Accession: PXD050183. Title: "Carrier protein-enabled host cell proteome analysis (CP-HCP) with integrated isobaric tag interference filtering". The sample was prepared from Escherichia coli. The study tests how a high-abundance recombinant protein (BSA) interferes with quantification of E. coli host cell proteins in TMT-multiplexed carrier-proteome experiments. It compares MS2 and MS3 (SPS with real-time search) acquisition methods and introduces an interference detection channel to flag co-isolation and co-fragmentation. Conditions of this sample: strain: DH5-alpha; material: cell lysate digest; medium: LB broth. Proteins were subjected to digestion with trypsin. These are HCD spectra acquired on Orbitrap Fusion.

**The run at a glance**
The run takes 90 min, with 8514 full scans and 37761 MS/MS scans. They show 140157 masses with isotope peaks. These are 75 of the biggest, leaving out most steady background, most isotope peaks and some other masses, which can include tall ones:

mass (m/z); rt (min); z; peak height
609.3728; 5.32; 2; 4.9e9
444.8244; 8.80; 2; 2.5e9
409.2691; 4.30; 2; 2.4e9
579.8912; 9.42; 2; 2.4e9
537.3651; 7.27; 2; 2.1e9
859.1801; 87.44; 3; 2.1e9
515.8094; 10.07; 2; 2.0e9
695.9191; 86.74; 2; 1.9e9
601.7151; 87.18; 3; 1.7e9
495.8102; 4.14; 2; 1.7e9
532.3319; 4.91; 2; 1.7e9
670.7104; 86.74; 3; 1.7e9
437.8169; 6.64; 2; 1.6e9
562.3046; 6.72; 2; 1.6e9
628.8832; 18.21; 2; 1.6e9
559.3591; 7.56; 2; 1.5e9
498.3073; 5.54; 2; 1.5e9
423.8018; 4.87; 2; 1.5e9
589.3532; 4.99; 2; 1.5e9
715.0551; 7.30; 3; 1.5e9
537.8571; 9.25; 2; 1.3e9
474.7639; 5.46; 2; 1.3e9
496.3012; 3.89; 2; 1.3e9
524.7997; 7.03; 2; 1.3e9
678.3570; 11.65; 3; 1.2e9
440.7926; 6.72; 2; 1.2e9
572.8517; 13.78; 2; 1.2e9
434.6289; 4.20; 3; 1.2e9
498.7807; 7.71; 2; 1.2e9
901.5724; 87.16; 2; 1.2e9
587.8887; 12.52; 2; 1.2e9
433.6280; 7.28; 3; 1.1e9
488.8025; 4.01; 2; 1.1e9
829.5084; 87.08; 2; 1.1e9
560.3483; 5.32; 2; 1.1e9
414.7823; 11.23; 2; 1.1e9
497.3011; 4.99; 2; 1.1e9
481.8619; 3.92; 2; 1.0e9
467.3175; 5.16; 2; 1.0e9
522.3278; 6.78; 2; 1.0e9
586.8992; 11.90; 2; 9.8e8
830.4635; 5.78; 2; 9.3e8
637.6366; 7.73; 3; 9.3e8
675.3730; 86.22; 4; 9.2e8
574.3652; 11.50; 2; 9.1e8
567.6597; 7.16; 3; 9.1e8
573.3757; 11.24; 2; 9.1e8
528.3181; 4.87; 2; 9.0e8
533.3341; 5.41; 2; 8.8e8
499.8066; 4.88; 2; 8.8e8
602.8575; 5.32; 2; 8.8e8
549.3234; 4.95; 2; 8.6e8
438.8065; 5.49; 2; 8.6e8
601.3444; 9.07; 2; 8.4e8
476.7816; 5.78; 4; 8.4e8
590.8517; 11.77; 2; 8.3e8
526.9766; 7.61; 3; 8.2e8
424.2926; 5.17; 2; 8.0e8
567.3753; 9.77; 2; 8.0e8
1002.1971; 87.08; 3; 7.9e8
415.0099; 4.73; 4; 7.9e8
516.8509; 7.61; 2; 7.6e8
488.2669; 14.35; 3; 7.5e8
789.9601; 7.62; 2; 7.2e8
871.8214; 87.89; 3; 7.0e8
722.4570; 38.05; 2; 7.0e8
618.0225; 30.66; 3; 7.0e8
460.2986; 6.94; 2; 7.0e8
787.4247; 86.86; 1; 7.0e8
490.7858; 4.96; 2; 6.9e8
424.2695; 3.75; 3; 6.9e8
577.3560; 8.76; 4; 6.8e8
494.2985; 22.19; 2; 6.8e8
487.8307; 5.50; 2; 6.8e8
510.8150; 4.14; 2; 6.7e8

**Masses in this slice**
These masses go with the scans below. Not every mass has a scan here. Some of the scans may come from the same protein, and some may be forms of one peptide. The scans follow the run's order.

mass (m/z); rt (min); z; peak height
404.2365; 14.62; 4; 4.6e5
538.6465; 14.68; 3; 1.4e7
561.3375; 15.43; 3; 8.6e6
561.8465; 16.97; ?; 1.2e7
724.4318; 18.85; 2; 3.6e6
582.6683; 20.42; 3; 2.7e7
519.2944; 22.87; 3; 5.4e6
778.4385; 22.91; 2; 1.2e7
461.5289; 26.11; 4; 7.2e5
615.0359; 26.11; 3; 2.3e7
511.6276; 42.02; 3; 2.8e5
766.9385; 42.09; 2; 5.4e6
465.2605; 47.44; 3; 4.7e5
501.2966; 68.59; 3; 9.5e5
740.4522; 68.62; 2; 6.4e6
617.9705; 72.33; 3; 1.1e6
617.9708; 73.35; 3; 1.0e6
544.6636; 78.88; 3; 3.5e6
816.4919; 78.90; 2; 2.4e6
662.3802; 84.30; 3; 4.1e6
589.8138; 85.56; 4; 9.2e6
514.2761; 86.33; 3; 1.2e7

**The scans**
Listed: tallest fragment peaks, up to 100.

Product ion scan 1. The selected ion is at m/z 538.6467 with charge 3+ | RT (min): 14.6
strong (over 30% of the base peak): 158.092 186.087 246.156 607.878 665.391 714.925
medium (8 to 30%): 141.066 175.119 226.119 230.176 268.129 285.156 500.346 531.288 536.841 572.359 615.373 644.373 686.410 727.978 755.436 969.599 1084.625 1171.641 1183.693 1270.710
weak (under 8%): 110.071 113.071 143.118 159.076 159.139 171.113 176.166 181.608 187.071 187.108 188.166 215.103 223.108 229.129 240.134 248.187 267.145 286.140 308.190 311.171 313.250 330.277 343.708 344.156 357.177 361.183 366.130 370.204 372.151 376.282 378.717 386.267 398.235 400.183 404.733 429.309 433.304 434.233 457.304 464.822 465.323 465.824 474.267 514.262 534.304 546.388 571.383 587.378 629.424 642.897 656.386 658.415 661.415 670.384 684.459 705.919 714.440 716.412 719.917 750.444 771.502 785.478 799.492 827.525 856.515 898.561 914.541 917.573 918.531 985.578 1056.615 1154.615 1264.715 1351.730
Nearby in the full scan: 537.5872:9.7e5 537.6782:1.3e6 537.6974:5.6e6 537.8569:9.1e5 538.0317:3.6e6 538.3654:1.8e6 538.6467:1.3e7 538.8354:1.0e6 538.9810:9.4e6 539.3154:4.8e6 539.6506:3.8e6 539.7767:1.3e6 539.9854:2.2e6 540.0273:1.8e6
Putative IDs:
#1 NAVDAAK[TMT6plex]ALGIDAR (prob. 0.99)
Fragment assignments:
mz,ion
143.118,int(AV-CO)
158.092,a2
159.076,int(DA-CO)
171.113,int(AV)
175.119,y1
186.087,b2
187.071,int(DA)
187.108,int(VD-CO)
215.103,int(VD)
229.129,y2-NH3
246.156,y2
267.145,b3-H2O
268.129,b3-NH3
285.156,b3
286.140,int(AVD)
344.156,y3-NH3
357.177,int(AVDA)
361.183,y3
400.183,b4
474.267,y4
514.262,y5-NH3
531.288,y5
536.841,y8^2
572.359,y9^2
607.878,y10^2
644.373,y6
656.386,y11-H2O^2
665.391,y11^2
705.919,y12-H2O^2
714.925,y12^2
750.444,y13^2
1351.730,b12-NH3

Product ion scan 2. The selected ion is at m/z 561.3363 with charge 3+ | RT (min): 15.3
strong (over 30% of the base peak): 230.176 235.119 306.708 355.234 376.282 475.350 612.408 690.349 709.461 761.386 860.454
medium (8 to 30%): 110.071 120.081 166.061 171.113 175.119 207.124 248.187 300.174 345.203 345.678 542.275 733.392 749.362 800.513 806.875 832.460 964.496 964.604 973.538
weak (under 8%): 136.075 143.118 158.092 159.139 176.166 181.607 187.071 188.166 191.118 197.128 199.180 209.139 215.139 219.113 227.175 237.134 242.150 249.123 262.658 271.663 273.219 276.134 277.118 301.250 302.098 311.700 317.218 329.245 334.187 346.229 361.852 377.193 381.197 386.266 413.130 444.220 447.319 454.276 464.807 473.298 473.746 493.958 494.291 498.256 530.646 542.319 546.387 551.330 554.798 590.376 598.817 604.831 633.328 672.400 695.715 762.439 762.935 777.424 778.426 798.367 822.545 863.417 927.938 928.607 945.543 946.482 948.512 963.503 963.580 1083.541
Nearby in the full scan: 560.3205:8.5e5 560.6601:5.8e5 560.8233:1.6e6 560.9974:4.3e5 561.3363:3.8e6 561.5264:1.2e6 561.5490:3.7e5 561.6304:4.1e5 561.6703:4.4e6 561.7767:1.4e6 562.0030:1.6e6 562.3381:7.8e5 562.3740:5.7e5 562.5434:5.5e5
Putative IDs:
#1 [TMT6plex]-VGSC[Carbamidomethyl]GAVLPHVK[TMT6plex] (prob. 0.99)
Fragment assignments:
mz,ion
110.071,Imm-H
143.118,int(AV-CO)
171.113,int(AV)
207.124,int(PH-CO)
209.139,int(HV-CO)
235.119,int(PH)
237.134,int(HV)
301.250,a1
306.708,y3^2
329.245,b1
355.234,y4^2
376.282,y1
386.266,b2
473.298,b3
475.350,y2
612.408,y3
633.328,b4
690.349,b5
709.461,y4
733.392,a6
761.386,b6
822.545,y5
832.460,a7
860.454,b7
945.543,a8
973.538,b8

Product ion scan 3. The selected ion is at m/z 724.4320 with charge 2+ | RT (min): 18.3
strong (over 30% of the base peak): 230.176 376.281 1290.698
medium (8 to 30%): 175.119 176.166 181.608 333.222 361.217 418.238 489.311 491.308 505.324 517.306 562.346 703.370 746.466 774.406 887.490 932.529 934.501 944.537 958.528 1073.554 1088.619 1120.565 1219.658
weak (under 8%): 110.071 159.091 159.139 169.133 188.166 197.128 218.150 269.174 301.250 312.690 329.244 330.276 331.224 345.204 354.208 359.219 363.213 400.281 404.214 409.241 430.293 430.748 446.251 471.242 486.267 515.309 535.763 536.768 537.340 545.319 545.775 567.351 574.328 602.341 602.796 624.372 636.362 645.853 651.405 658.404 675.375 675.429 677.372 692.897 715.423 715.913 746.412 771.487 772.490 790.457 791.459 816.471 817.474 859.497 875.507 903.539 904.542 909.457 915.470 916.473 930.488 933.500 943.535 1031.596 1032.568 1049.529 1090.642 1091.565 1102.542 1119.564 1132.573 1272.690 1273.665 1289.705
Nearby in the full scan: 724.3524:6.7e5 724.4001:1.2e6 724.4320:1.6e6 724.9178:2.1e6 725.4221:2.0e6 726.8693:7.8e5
Putative IDs:
#1 [TMT6plex]-ESVLLGDK[TMT6plex]E (prob. 0.70)
Fragment assignments:
mz,ion
331.224,a1
359.219,b1
446.251,b2
505.324,y2
545.319,b3
602.341,y3-H2O
658.404,b4
677.372,y4
715.423,precursor-H2O^2
715.913,precursor-NH3^2
771.487,b5
790.457,y5
903.539,y6
943.535,b7

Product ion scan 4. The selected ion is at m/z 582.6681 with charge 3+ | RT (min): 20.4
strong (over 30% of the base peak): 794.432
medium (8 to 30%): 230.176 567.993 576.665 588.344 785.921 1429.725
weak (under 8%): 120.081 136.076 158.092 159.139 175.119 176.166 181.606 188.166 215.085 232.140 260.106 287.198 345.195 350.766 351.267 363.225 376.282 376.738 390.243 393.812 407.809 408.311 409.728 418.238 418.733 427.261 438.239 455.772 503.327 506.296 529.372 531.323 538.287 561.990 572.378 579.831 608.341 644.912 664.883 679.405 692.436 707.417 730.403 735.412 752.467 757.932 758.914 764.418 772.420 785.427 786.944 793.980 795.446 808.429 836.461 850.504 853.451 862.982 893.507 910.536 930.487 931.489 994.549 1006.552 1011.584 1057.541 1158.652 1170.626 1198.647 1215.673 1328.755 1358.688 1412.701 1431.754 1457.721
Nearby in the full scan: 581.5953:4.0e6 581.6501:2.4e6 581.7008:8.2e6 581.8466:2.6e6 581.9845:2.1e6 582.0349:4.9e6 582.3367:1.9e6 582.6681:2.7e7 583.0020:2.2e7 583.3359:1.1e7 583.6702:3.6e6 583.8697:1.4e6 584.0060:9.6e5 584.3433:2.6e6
Putative IDs:
#1 [TMT6plex]-GMLGFTGTYK[TMT6plex]GR (prob. 0.99)
Fragment assignments:
mz,ion
120.081,Imm-F
136.076,Imm-Y
158.092,y1-NH3
175.119,y1
232.140,y2
287.198,b1
376.738,y4^2
390.243,a2
418.238,b2
427.261,y5^2
455.772,y6^2
503.327,a3
506.296,y7^2
531.323,b3
572.378,y3-NH3
576.665,precursor-H2O^3
579.831,y8^2
588.344,b4
608.341,y9^2
664.883,y10^2
679.405,int(GTYK[TMT6plex])
707.417,a5
730.403,y11^2
735.412,b5
752.467,y4
757.932,b10^2
836.461,b6
893.507,y6-NH3
910.536,y6
994.549,y7-NH3
1011.584,y7
1158.652,y8
1198.647,y9-NH3
1215.673,y9
1328.755,y10

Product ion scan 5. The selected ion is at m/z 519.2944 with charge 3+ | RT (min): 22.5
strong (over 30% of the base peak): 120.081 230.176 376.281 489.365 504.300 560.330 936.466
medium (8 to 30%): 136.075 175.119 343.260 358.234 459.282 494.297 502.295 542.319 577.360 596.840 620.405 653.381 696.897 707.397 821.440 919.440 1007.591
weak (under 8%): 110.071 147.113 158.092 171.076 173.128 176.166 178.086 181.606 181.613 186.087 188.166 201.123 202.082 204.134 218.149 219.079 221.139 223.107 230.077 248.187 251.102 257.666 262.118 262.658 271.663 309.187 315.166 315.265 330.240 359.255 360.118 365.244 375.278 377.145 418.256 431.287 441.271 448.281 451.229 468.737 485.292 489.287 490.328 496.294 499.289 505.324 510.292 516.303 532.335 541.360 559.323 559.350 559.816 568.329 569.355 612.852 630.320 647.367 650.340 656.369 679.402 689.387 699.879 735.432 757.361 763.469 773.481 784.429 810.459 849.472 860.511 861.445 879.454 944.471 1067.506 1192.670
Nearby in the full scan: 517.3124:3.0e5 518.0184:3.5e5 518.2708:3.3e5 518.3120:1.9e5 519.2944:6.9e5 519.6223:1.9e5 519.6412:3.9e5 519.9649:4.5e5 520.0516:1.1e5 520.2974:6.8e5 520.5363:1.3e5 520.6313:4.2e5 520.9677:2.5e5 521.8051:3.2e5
Putative IDs:
#1 [TMT6plex]-QTTFNDMIK[TMT6plex] (prob. 0.99)
Fragment assignments:
mz,ion
120.081,Imm-F
202.082,int(ND-CO)
230.077,int(ND)
262.118,int(FN)
330.240,a1
358.234,b1
359.255,y1-NH3
376.281,y1
377.145,int(FND)
431.287,a2
441.271,b2-H2O
459.282,b2
489.365,y2
532.335,a3
542.319,b3-H2O
560.330,b3
620.405,y3
679.402,a4
689.387,b4-H2O
707.397,b4
735.432,y4
821.440,b5
849.472,y5
919.440,b6-NH3
936.466,b6
1067.506,b7

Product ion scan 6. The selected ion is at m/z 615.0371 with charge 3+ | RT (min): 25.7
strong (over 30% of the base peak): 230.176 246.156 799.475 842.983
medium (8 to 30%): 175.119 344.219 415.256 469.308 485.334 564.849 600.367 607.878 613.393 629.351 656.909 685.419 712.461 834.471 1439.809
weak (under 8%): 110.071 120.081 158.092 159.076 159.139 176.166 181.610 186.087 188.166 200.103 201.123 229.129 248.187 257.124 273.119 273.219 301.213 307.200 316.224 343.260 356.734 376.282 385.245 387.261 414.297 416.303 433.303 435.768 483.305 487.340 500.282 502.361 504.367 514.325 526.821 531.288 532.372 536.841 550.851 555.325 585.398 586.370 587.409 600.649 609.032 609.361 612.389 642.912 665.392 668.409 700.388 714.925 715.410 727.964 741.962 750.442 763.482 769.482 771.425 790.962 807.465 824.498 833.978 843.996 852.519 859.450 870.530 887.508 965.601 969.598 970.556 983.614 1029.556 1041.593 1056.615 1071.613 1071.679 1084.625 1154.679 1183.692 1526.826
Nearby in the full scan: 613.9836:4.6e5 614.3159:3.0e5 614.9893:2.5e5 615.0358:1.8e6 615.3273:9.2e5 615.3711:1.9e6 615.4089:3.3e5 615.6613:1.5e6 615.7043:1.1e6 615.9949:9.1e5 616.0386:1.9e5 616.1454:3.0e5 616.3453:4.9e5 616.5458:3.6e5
Relative to scan 1, this peptide measures about 229.17 Da heavier. The peaks in common include scan 1's y1, y2, y5, y8^2, y10^2, y11^2, y12^2 and y13^2. Moved by the same mass: that scan's b2 to 415.256, b3 to 514.325, b4 to 629.351.
Putative IDs:
#1 [TMT6plex]-NAVDAAK[TMT6plex]ALGIDAR (prob. 0.99)
Fragment assignments:
mz,ion
158.092,y1-NH3
175.119,y1
229.129,y2-NH3
246.156,y2
316.224,a1
344.219,b1
387.261,a2
415.256,b2
514.325,b3
531.288,y5
536.841,y8^2
564.849,b7^2
600.367,b8^2
607.878,y10^2
609.032,precursor-H2O^3
609.361,precursor-NH3^3
629.351,b4
656.909,b9^2
665.392,y11^2
685.419,b10^2
700.388,b5
714.925,y12^2
715.410,y7
741.962,b11^2
750.442,y13^2
771.425,b6
790.962,b12-NH3^2
799.475,b12^2

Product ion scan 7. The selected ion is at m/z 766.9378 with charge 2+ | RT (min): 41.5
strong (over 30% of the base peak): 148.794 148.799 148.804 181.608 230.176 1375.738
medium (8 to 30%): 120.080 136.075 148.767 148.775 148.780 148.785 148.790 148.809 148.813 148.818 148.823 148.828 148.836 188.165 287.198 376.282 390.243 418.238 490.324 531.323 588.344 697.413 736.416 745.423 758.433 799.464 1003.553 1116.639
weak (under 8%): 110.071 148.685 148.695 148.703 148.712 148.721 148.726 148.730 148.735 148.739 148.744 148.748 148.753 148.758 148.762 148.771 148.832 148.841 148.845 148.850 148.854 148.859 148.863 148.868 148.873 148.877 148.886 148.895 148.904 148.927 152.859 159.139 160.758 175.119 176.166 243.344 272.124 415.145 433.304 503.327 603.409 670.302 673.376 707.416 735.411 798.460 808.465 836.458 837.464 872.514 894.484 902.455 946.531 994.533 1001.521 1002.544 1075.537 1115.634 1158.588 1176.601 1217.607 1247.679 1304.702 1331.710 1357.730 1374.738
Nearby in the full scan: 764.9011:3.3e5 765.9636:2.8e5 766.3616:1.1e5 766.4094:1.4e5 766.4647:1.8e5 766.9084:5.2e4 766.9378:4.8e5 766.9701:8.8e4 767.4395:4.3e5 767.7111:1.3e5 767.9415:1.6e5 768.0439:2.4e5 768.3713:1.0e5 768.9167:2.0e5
Compared with scan 4, this peptide measures about 213.12 Da lighter. Recurring here: scan 4's b1, b2, b3, b4, b5 and b6. Shifted by that mass: scan 4's y6 to 697.413 (y4 here), y7 to 798.460 (y5 here), y9 to 1002.544 (y7 here), y10 to 1115.634 (y8 here).
Putative IDs:
#1 [TMT6plex]-GMLGFTGTYK[TMT6plex] (prob. 0.90)
Fragment assignments:
mz,ion
120.080,Imm-F
136.075,Imm-Y
287.198,b1
376.282,y1
390.243,a2
418.238,b2
503.327,a3
531.323,b3
588.344,b4
697.413,y4
707.416,a5
735.411,b5
758.433,precursor-NH3^2
798.460,y5
808.465,a6
836.458,b6
994.533,b8
1002.544,y7
1115.634,y8

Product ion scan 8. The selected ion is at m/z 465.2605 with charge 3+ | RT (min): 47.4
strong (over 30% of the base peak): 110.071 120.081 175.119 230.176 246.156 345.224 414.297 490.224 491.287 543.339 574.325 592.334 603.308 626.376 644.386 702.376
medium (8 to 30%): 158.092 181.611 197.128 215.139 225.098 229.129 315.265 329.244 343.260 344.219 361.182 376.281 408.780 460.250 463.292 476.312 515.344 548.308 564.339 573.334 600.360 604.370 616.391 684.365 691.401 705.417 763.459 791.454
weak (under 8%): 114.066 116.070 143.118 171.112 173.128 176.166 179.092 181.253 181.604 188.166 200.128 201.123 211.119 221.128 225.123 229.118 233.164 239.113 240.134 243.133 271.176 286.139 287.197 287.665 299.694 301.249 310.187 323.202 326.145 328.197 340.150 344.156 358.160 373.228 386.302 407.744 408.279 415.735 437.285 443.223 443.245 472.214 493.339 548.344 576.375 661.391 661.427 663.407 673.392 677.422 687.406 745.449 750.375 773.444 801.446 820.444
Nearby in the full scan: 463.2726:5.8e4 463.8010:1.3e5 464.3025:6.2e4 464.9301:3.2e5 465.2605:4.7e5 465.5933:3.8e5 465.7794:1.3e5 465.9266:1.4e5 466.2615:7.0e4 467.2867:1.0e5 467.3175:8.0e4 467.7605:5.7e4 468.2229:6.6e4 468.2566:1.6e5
Putative IDs:
#1 [TMT6plex]-IAETFLEDAR (prob. 0.99)
Fragment assignments:
mz,ion
120.081,Imm-F
158.092,y1-NH3
175.119,y1
215.139,int(LE-CO)
225.123,int(LE-H2O)
229.129,y2-NH3
243.133,int(LE)
246.156,y2
340.150,int(LED-H2O)
344.156,y3-NH3
358.160,int(LED)
361.182,y3
472.214,y4-H2O
490.224,y4
515.344,a3
543.339,b3
603.308,y5
626.376,b4-H2O
644.386,b4
750.375,y6
763.459,a5
773.444,b5-H2O
791.454,b5

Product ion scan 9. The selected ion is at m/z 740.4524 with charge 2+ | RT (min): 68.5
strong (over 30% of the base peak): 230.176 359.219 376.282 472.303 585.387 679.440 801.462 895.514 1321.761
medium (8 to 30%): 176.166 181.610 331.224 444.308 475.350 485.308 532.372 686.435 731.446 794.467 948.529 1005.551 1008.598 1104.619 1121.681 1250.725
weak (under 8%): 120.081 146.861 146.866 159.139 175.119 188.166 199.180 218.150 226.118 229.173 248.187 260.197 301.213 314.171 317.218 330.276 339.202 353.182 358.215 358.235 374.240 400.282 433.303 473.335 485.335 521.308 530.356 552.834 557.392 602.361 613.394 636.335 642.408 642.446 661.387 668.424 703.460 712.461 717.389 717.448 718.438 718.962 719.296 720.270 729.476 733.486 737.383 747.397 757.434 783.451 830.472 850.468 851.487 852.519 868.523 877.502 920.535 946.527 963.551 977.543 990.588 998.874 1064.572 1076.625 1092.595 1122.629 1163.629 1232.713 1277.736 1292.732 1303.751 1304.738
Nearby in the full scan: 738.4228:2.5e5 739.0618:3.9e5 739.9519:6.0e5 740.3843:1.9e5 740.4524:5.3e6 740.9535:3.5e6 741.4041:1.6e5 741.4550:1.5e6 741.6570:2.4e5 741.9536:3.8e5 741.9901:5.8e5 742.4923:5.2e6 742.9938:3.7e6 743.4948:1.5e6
Putative IDs:
#1 [TMT6plex]-ELITDFGVK[TMT6plex] (prob. 0.99)
Fragment assignments:
mz,ion
120.081,Imm-F
331.224,a1
359.219,b1
376.282,y1
444.308,a2
472.303,b2
475.350,y2
532.372,y3
552.834,y8-NH3^2
557.392,a3
585.387,b3
668.424,b4-H2O
679.440,y4
686.435,b4
731.446,precursor-H2O^2
783.451,b5-H2O
794.467,y5
801.462,b5
877.502,y6-H2O
895.514,y6
920.535,a6
948.529,b6
990.588,y7-H2O
1005.551,b7
1008.598,y7
1076.625,a8
1104.619,b8
1121.681,y8

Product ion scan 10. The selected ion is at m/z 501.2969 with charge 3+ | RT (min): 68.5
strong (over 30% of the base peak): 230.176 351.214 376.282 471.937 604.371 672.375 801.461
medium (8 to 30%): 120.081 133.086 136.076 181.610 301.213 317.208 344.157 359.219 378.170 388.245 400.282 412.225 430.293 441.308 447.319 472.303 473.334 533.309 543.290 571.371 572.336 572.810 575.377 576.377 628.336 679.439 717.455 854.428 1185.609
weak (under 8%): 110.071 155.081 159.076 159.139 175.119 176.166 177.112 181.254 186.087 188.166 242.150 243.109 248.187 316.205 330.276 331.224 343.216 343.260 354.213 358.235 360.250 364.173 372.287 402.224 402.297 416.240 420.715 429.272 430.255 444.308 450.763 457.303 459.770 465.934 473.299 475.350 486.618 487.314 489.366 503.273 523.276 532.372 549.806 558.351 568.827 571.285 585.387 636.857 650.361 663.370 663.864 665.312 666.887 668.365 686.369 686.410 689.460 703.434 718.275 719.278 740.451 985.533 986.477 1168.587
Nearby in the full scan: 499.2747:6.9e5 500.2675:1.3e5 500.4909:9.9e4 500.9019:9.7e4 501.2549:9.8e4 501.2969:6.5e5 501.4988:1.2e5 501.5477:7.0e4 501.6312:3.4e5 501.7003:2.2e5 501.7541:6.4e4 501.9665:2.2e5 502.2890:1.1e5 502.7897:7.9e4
Putative IDs:
#1 [TMT6plex]-ELITDFGVK[TMT6plex] with a sodium ion in place of a proton (+21.982 Da) (unlocalised) (prob. 0.40)
Fragment assignments:
mz,ion
120.081,Imm-F
331.224,a1
359.219,b1
376.282,y1
444.308,a2
472.303,b2
475.350,y2
532.372,y3
572.336,y8^2
585.387,b3
679.439,y4

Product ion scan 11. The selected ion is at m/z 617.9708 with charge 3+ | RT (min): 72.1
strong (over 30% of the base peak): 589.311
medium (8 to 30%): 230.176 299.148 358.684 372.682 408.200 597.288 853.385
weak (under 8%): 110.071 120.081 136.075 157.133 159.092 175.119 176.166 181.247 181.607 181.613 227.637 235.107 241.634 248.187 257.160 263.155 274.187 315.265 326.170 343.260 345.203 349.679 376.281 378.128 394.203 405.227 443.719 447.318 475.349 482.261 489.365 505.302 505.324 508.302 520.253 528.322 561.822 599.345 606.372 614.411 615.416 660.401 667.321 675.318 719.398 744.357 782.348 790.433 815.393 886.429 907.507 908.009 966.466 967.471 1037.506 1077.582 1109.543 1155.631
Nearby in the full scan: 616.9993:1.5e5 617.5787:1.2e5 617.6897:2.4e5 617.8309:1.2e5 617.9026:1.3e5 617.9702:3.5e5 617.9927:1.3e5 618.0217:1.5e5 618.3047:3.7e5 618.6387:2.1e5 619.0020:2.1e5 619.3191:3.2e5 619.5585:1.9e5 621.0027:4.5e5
Putative IDs:
#1 [TMT6plex]-DHDFAAIADFDMVR (prob. 0.99)
Fragment assignments:
mz,ion
110.071,Imm-H
120.081,Imm-F
175.119,y1
241.634,b2^2
257.160,y2-NH3
274.187,y2
299.148,b3^2
345.203,b1
372.682,b4^2
378.128,int(DFD)
405.227,y3
408.200,b5^2
443.719,b6^2
482.261,b2
520.253,y4
597.288,b3
667.321,y5
744.357,b4
782.348,y6
815.393,b5
853.385,y7
886.429,b6
966.466,y8
967.471,y8 iso1
1037.506,y9

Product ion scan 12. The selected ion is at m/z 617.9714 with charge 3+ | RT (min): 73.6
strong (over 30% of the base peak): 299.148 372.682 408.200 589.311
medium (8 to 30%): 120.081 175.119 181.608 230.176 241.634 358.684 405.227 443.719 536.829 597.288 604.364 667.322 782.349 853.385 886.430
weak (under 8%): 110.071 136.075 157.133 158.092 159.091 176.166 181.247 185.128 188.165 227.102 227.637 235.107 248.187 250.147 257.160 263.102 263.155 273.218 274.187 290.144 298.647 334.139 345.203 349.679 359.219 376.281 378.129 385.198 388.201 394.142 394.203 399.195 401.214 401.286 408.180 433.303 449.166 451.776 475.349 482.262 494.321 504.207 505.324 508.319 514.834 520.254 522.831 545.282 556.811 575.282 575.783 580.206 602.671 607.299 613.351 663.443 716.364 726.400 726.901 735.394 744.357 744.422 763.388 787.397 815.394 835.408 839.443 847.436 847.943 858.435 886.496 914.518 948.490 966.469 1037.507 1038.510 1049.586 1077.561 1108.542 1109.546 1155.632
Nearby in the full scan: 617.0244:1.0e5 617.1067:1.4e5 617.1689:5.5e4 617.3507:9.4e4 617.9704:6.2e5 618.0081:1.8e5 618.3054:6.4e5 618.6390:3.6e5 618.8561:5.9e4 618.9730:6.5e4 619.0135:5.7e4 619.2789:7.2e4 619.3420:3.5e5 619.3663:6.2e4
Same precursor as scan 11, but 2 min later. Shared peaks include scan 11's y2, y3, y4, y5, y6, y7, y8 and y9.
Putative IDs:
#1 [TMT6plex]-DHDFAAIADFDMVR (prob. 0.99)
Fragment assignments:
mz,ion
110.071,Imm-H
120.081,Imm-F
157.133,int(AI-CO)
158.092,y1-NH3
175.119,y1
185.128,int(AI)
235.107,int(DF-CO)
241.634,b2^2
257.160,y2-NH3
263.102,int(DF)
274.187,y2
290.144,b3-H2O^2
299.148,b3^2
334.139,int(DFA)
345.203,b1
372.682,b4^2
378.129,int(DFD)
388.201,y3-NH3
394.142,int(FDM)
399.195,b5-H2O^2
405.227,y3
408.200,b5^2
443.719,b6^2
449.166,int(ADFD)
482.262,b2
520.254,y4
597.288,b3
667.322,y5
716.364,a4
744.357,b4
782.349,y6
787.397,a5
815.394,b5
853.385,y7
858.435,a6
886.430,b6
966.469,y8
1037.507,y9
1038.510,y9 iso1
1108.542,y10

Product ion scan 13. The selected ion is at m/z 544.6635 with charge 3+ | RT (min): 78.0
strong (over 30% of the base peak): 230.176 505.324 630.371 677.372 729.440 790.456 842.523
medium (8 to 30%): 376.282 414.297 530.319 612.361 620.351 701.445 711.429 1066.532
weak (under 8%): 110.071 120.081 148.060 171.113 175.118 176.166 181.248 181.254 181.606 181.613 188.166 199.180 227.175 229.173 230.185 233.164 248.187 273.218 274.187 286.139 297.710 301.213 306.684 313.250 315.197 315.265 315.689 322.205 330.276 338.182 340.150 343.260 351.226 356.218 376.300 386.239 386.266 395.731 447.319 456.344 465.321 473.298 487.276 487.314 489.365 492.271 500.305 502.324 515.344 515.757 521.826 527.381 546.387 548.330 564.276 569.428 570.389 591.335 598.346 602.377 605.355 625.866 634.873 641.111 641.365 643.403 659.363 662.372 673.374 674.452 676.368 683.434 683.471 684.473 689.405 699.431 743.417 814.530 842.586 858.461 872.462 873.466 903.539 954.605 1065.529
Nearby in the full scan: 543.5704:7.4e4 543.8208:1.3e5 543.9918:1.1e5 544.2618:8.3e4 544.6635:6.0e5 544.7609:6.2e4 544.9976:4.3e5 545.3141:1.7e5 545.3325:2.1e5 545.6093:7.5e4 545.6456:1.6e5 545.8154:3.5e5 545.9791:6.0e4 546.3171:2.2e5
Putative IDs:
#1 [TMT6plex]-ALESVLLGDK[TMT6plex]E (prob. 0.99)
Fragment assignments:
mz,ion
148.060,y1
171.113,int(LG)
199.180,int(LL-CO)
227.175,int(LL)
273.218,a1
286.139,int(LGD)
301.213,b1
395.731,y5^2
414.297,b2
473.298,int(DK[TMT6plex])
487.314,y2-H2O
505.324,y2
515.344,a3
530.319,int(GDK[TMT6plex])
602.377,a4
612.361,b4-H2O
620.351,y3
630.371,b4
643.403,int(LGDK[TMT6plex])
659.363,y4-H2O
677.372,y4
701.445,a5
711.429,b5-H2O
729.440,b5
790.456,y5
814.530,a6
842.523,b6
903.539,y6

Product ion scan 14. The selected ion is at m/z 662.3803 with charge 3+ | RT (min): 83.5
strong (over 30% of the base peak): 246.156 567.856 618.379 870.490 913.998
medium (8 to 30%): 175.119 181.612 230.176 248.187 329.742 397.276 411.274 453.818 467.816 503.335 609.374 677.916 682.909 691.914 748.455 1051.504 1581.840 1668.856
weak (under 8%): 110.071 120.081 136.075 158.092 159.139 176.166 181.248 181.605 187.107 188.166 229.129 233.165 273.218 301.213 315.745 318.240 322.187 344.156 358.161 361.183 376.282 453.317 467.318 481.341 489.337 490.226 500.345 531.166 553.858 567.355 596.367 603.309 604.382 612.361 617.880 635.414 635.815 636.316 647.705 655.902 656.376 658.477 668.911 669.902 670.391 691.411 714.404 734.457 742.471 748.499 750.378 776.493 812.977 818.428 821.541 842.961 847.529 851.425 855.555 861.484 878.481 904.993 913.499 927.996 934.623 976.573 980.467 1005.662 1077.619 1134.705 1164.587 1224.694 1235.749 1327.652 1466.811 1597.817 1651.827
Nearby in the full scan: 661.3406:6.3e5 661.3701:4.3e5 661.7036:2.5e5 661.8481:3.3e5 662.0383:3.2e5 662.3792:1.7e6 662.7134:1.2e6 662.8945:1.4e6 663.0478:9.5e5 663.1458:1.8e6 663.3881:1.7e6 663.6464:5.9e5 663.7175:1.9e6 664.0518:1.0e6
Against scan 8, the neutral mass is about 591.36 Da heavier. Shared peaks include scan 8's y1, y2, y3, y4, y5 and y6. Shifted by that mass: scan 8's b3 to 1134.705 (b6 here), b4 to 1235.749 (b7 here).
Putative IDs:
#1 [TMT6plex]-AK[TMT6plex]YIAETFLEDAR (prob. 0.99)
Fragment assignments:
mz,ion
120.081,Imm-F
136.075,Imm-Y
158.092,y1-NH3
175.119,y1
229.129,y2-NH3
246.156,y2
273.218,a1
301.213,b1
329.742,b2^2
344.156,y3-NH3
358.161,int(LED)
361.183,y3
411.274,b3^2
467.816,b4^2
490.226,y4
503.335,b5^2
567.856,b6^2
603.309,y5
609.374,b7-H2O^2
618.379,b7^2
656.376,precursor-H2O^3
658.477,b2
682.909,b8-H2O^2
691.914,b8^2
748.455,b9^2
750.378,y6
812.977,b10^2
821.541,b3
842.961,y12^2
851.425,y7
861.484,b11-H2O^2
870.490,b11^2
934.623,b4
980.467,y8
1005.662,b5
1051.504,y9
1134.705,b6
1164.587,y10
1235.749,b7
1327.652,y11

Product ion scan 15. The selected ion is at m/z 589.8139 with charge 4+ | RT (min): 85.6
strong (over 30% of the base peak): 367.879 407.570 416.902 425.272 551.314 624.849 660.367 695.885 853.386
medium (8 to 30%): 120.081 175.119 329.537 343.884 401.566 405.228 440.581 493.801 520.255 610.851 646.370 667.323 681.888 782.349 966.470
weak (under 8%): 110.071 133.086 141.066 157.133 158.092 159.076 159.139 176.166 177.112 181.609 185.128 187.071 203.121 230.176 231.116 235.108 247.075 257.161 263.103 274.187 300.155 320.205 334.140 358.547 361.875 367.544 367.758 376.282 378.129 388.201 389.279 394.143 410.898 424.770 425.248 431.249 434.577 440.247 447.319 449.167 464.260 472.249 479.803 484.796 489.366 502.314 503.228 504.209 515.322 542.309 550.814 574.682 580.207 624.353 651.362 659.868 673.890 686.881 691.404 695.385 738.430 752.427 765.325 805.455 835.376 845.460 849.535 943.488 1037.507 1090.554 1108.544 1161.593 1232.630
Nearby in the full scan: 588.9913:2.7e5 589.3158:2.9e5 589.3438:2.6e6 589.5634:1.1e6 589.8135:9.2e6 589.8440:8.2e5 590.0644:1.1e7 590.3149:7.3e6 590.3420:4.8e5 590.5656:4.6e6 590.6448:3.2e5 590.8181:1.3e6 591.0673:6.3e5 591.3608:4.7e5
Against scan 12, this peptide measures about 504.33 Da heavier. Shared peaks include that scan's y3, y4, y5, y6, y7, y8, y9 and y10. Moved by the same mass, divided by the ion's charge: scan 12's b1 to 849.535 (b3 here), b2^2 to 493.801 (b4^2 here), b3^2 to 551.314 (b5^2 here), b4^2 to 624.849 (b6^2 here), b5^2 to 660.367 (b7^2 here).
Putative IDs:
#1 [TMT6plex]-FK[TMT6plex]DHDFAAIADFDMVR (prob. 0.99)
Fragment assignments:
mz,ion
110.071,Imm-H
120.081,Imm-F
157.133,int(AI-CO)
158.092,y1-NH3
159.076,int(AD-CO)
175.119,y1
185.128,int(AI)
187.071,int(AD)
203.121,y3^2
231.116,int(MV)
235.108,int(DF-CO)
247.075,int(DM)
257.161,y2-NH3
263.103,int(DF)
274.187,y2
300.155,int(IAD)
329.537,b4^3
334.140,int(DFA)
367.758,b2^2
367.879,b5^3
378.129,int(DFD)
388.201,y3-NH3
405.228,y3
416.902,b6^3
425.272,b3^2
440.581,b7^3
464.260,b8^3
484.796,b4-H2O^2
493.801,b4^2
503.228,y13^3
520.255,y4
542.309,b5-H2O^2
551.314,b5^2
624.849,b6^2
651.362,b7-H2O^2
660.367,b7^2
667.323,y5
686.881,b8-H2O^2
695.885,b8^2
752.427,b9^2
765.325,y6-NH3
782.349,y6
835.376,y7-H2O
845.460,b11^2
849.535,b3
853.386,y7
966.470,y8
1037.507,y9
1090.554,y10-H2O
1108.544,y10

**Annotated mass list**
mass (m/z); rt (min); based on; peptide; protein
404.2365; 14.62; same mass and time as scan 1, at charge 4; NAVDAAK[TMT6plex]ALGIDAR; deoD
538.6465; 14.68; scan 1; NAVDAAK[TMT6plex]ALGIDAR; deoD
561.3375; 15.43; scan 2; [TMT6plex]-VGSC[Carbamidomethyl]GAVLPHVK[TMT6plex]; deoD
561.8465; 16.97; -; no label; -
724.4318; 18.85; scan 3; [TMT6plex]-ESVLLGDK[TMT6plex]E (uncertain); deoD, if the peptide is right
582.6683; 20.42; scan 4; [TMT6plex]-GMLGFTGTYK[TMT6plex]GR; deoD
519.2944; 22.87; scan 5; [TMT6plex]-QTTFNDMIK[TMT6plex]; deoD
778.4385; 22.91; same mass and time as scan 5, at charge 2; [TMT6plex]-QTTFNDMIK[TMT6plex]; deoD
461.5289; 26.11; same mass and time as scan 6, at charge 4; [TMT6plex]-NAVDAAK[TMT6plex]ALGIDAR; deoD
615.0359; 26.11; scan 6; [TMT6plex]-NAVDAAK[TMT6plex]ALGIDAR; deoD
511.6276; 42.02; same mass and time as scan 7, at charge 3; [TMT6plex]-GMLGFTGTYK[TMT6plex]; deoD
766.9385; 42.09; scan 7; [TMT6plex]-GMLGFTGTYK[TMT6plex]; deoD
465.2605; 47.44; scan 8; [TMT6plex]-IAETFLEDAR; deoD
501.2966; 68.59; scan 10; [TMT6plex]-ELITDFGVK[TMT6plex] + a sodium ion in place of a proton (+21.982 Da) (site open) (only a guess); deoD, if the peptide is right
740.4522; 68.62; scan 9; [TMT6plex]-ELITDFGVK[TMT6plex]; deoD
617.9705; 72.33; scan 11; [TMT6plex]-DHDFAAIADFDMVR; deoD
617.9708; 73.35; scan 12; [TMT6plex]-DHDFAAIADFDMVR; deoD
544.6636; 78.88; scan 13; [TMT6plex]-ALESVLLGDK[TMT6plex]E; deoD
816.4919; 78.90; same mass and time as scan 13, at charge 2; [TMT6plex]-ALESVLLGDK[TMT6plex]E; deoD
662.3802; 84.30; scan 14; [TMT6plex]-AK[TMT6plex]YIAETFLEDAR; deoD
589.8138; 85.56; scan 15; [TMT6plex]-FK[TMT6plex]DHDFAAIADFDMVR; deoD
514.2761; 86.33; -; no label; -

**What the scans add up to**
- Scans 1, 2, 4, 5, 6, 7, 8, 9, 11, 12, 13, 14 and 15: 11 peptides of Purine nucleoside phosphorylase DeoD-type (deoD, P0ABP9). These scans cover residues 26-38, 45-56, 76-84, 89-100, 121-150, 219-227 and 229-239 of its 239 residues. Scans 3 and 10 may belong here too.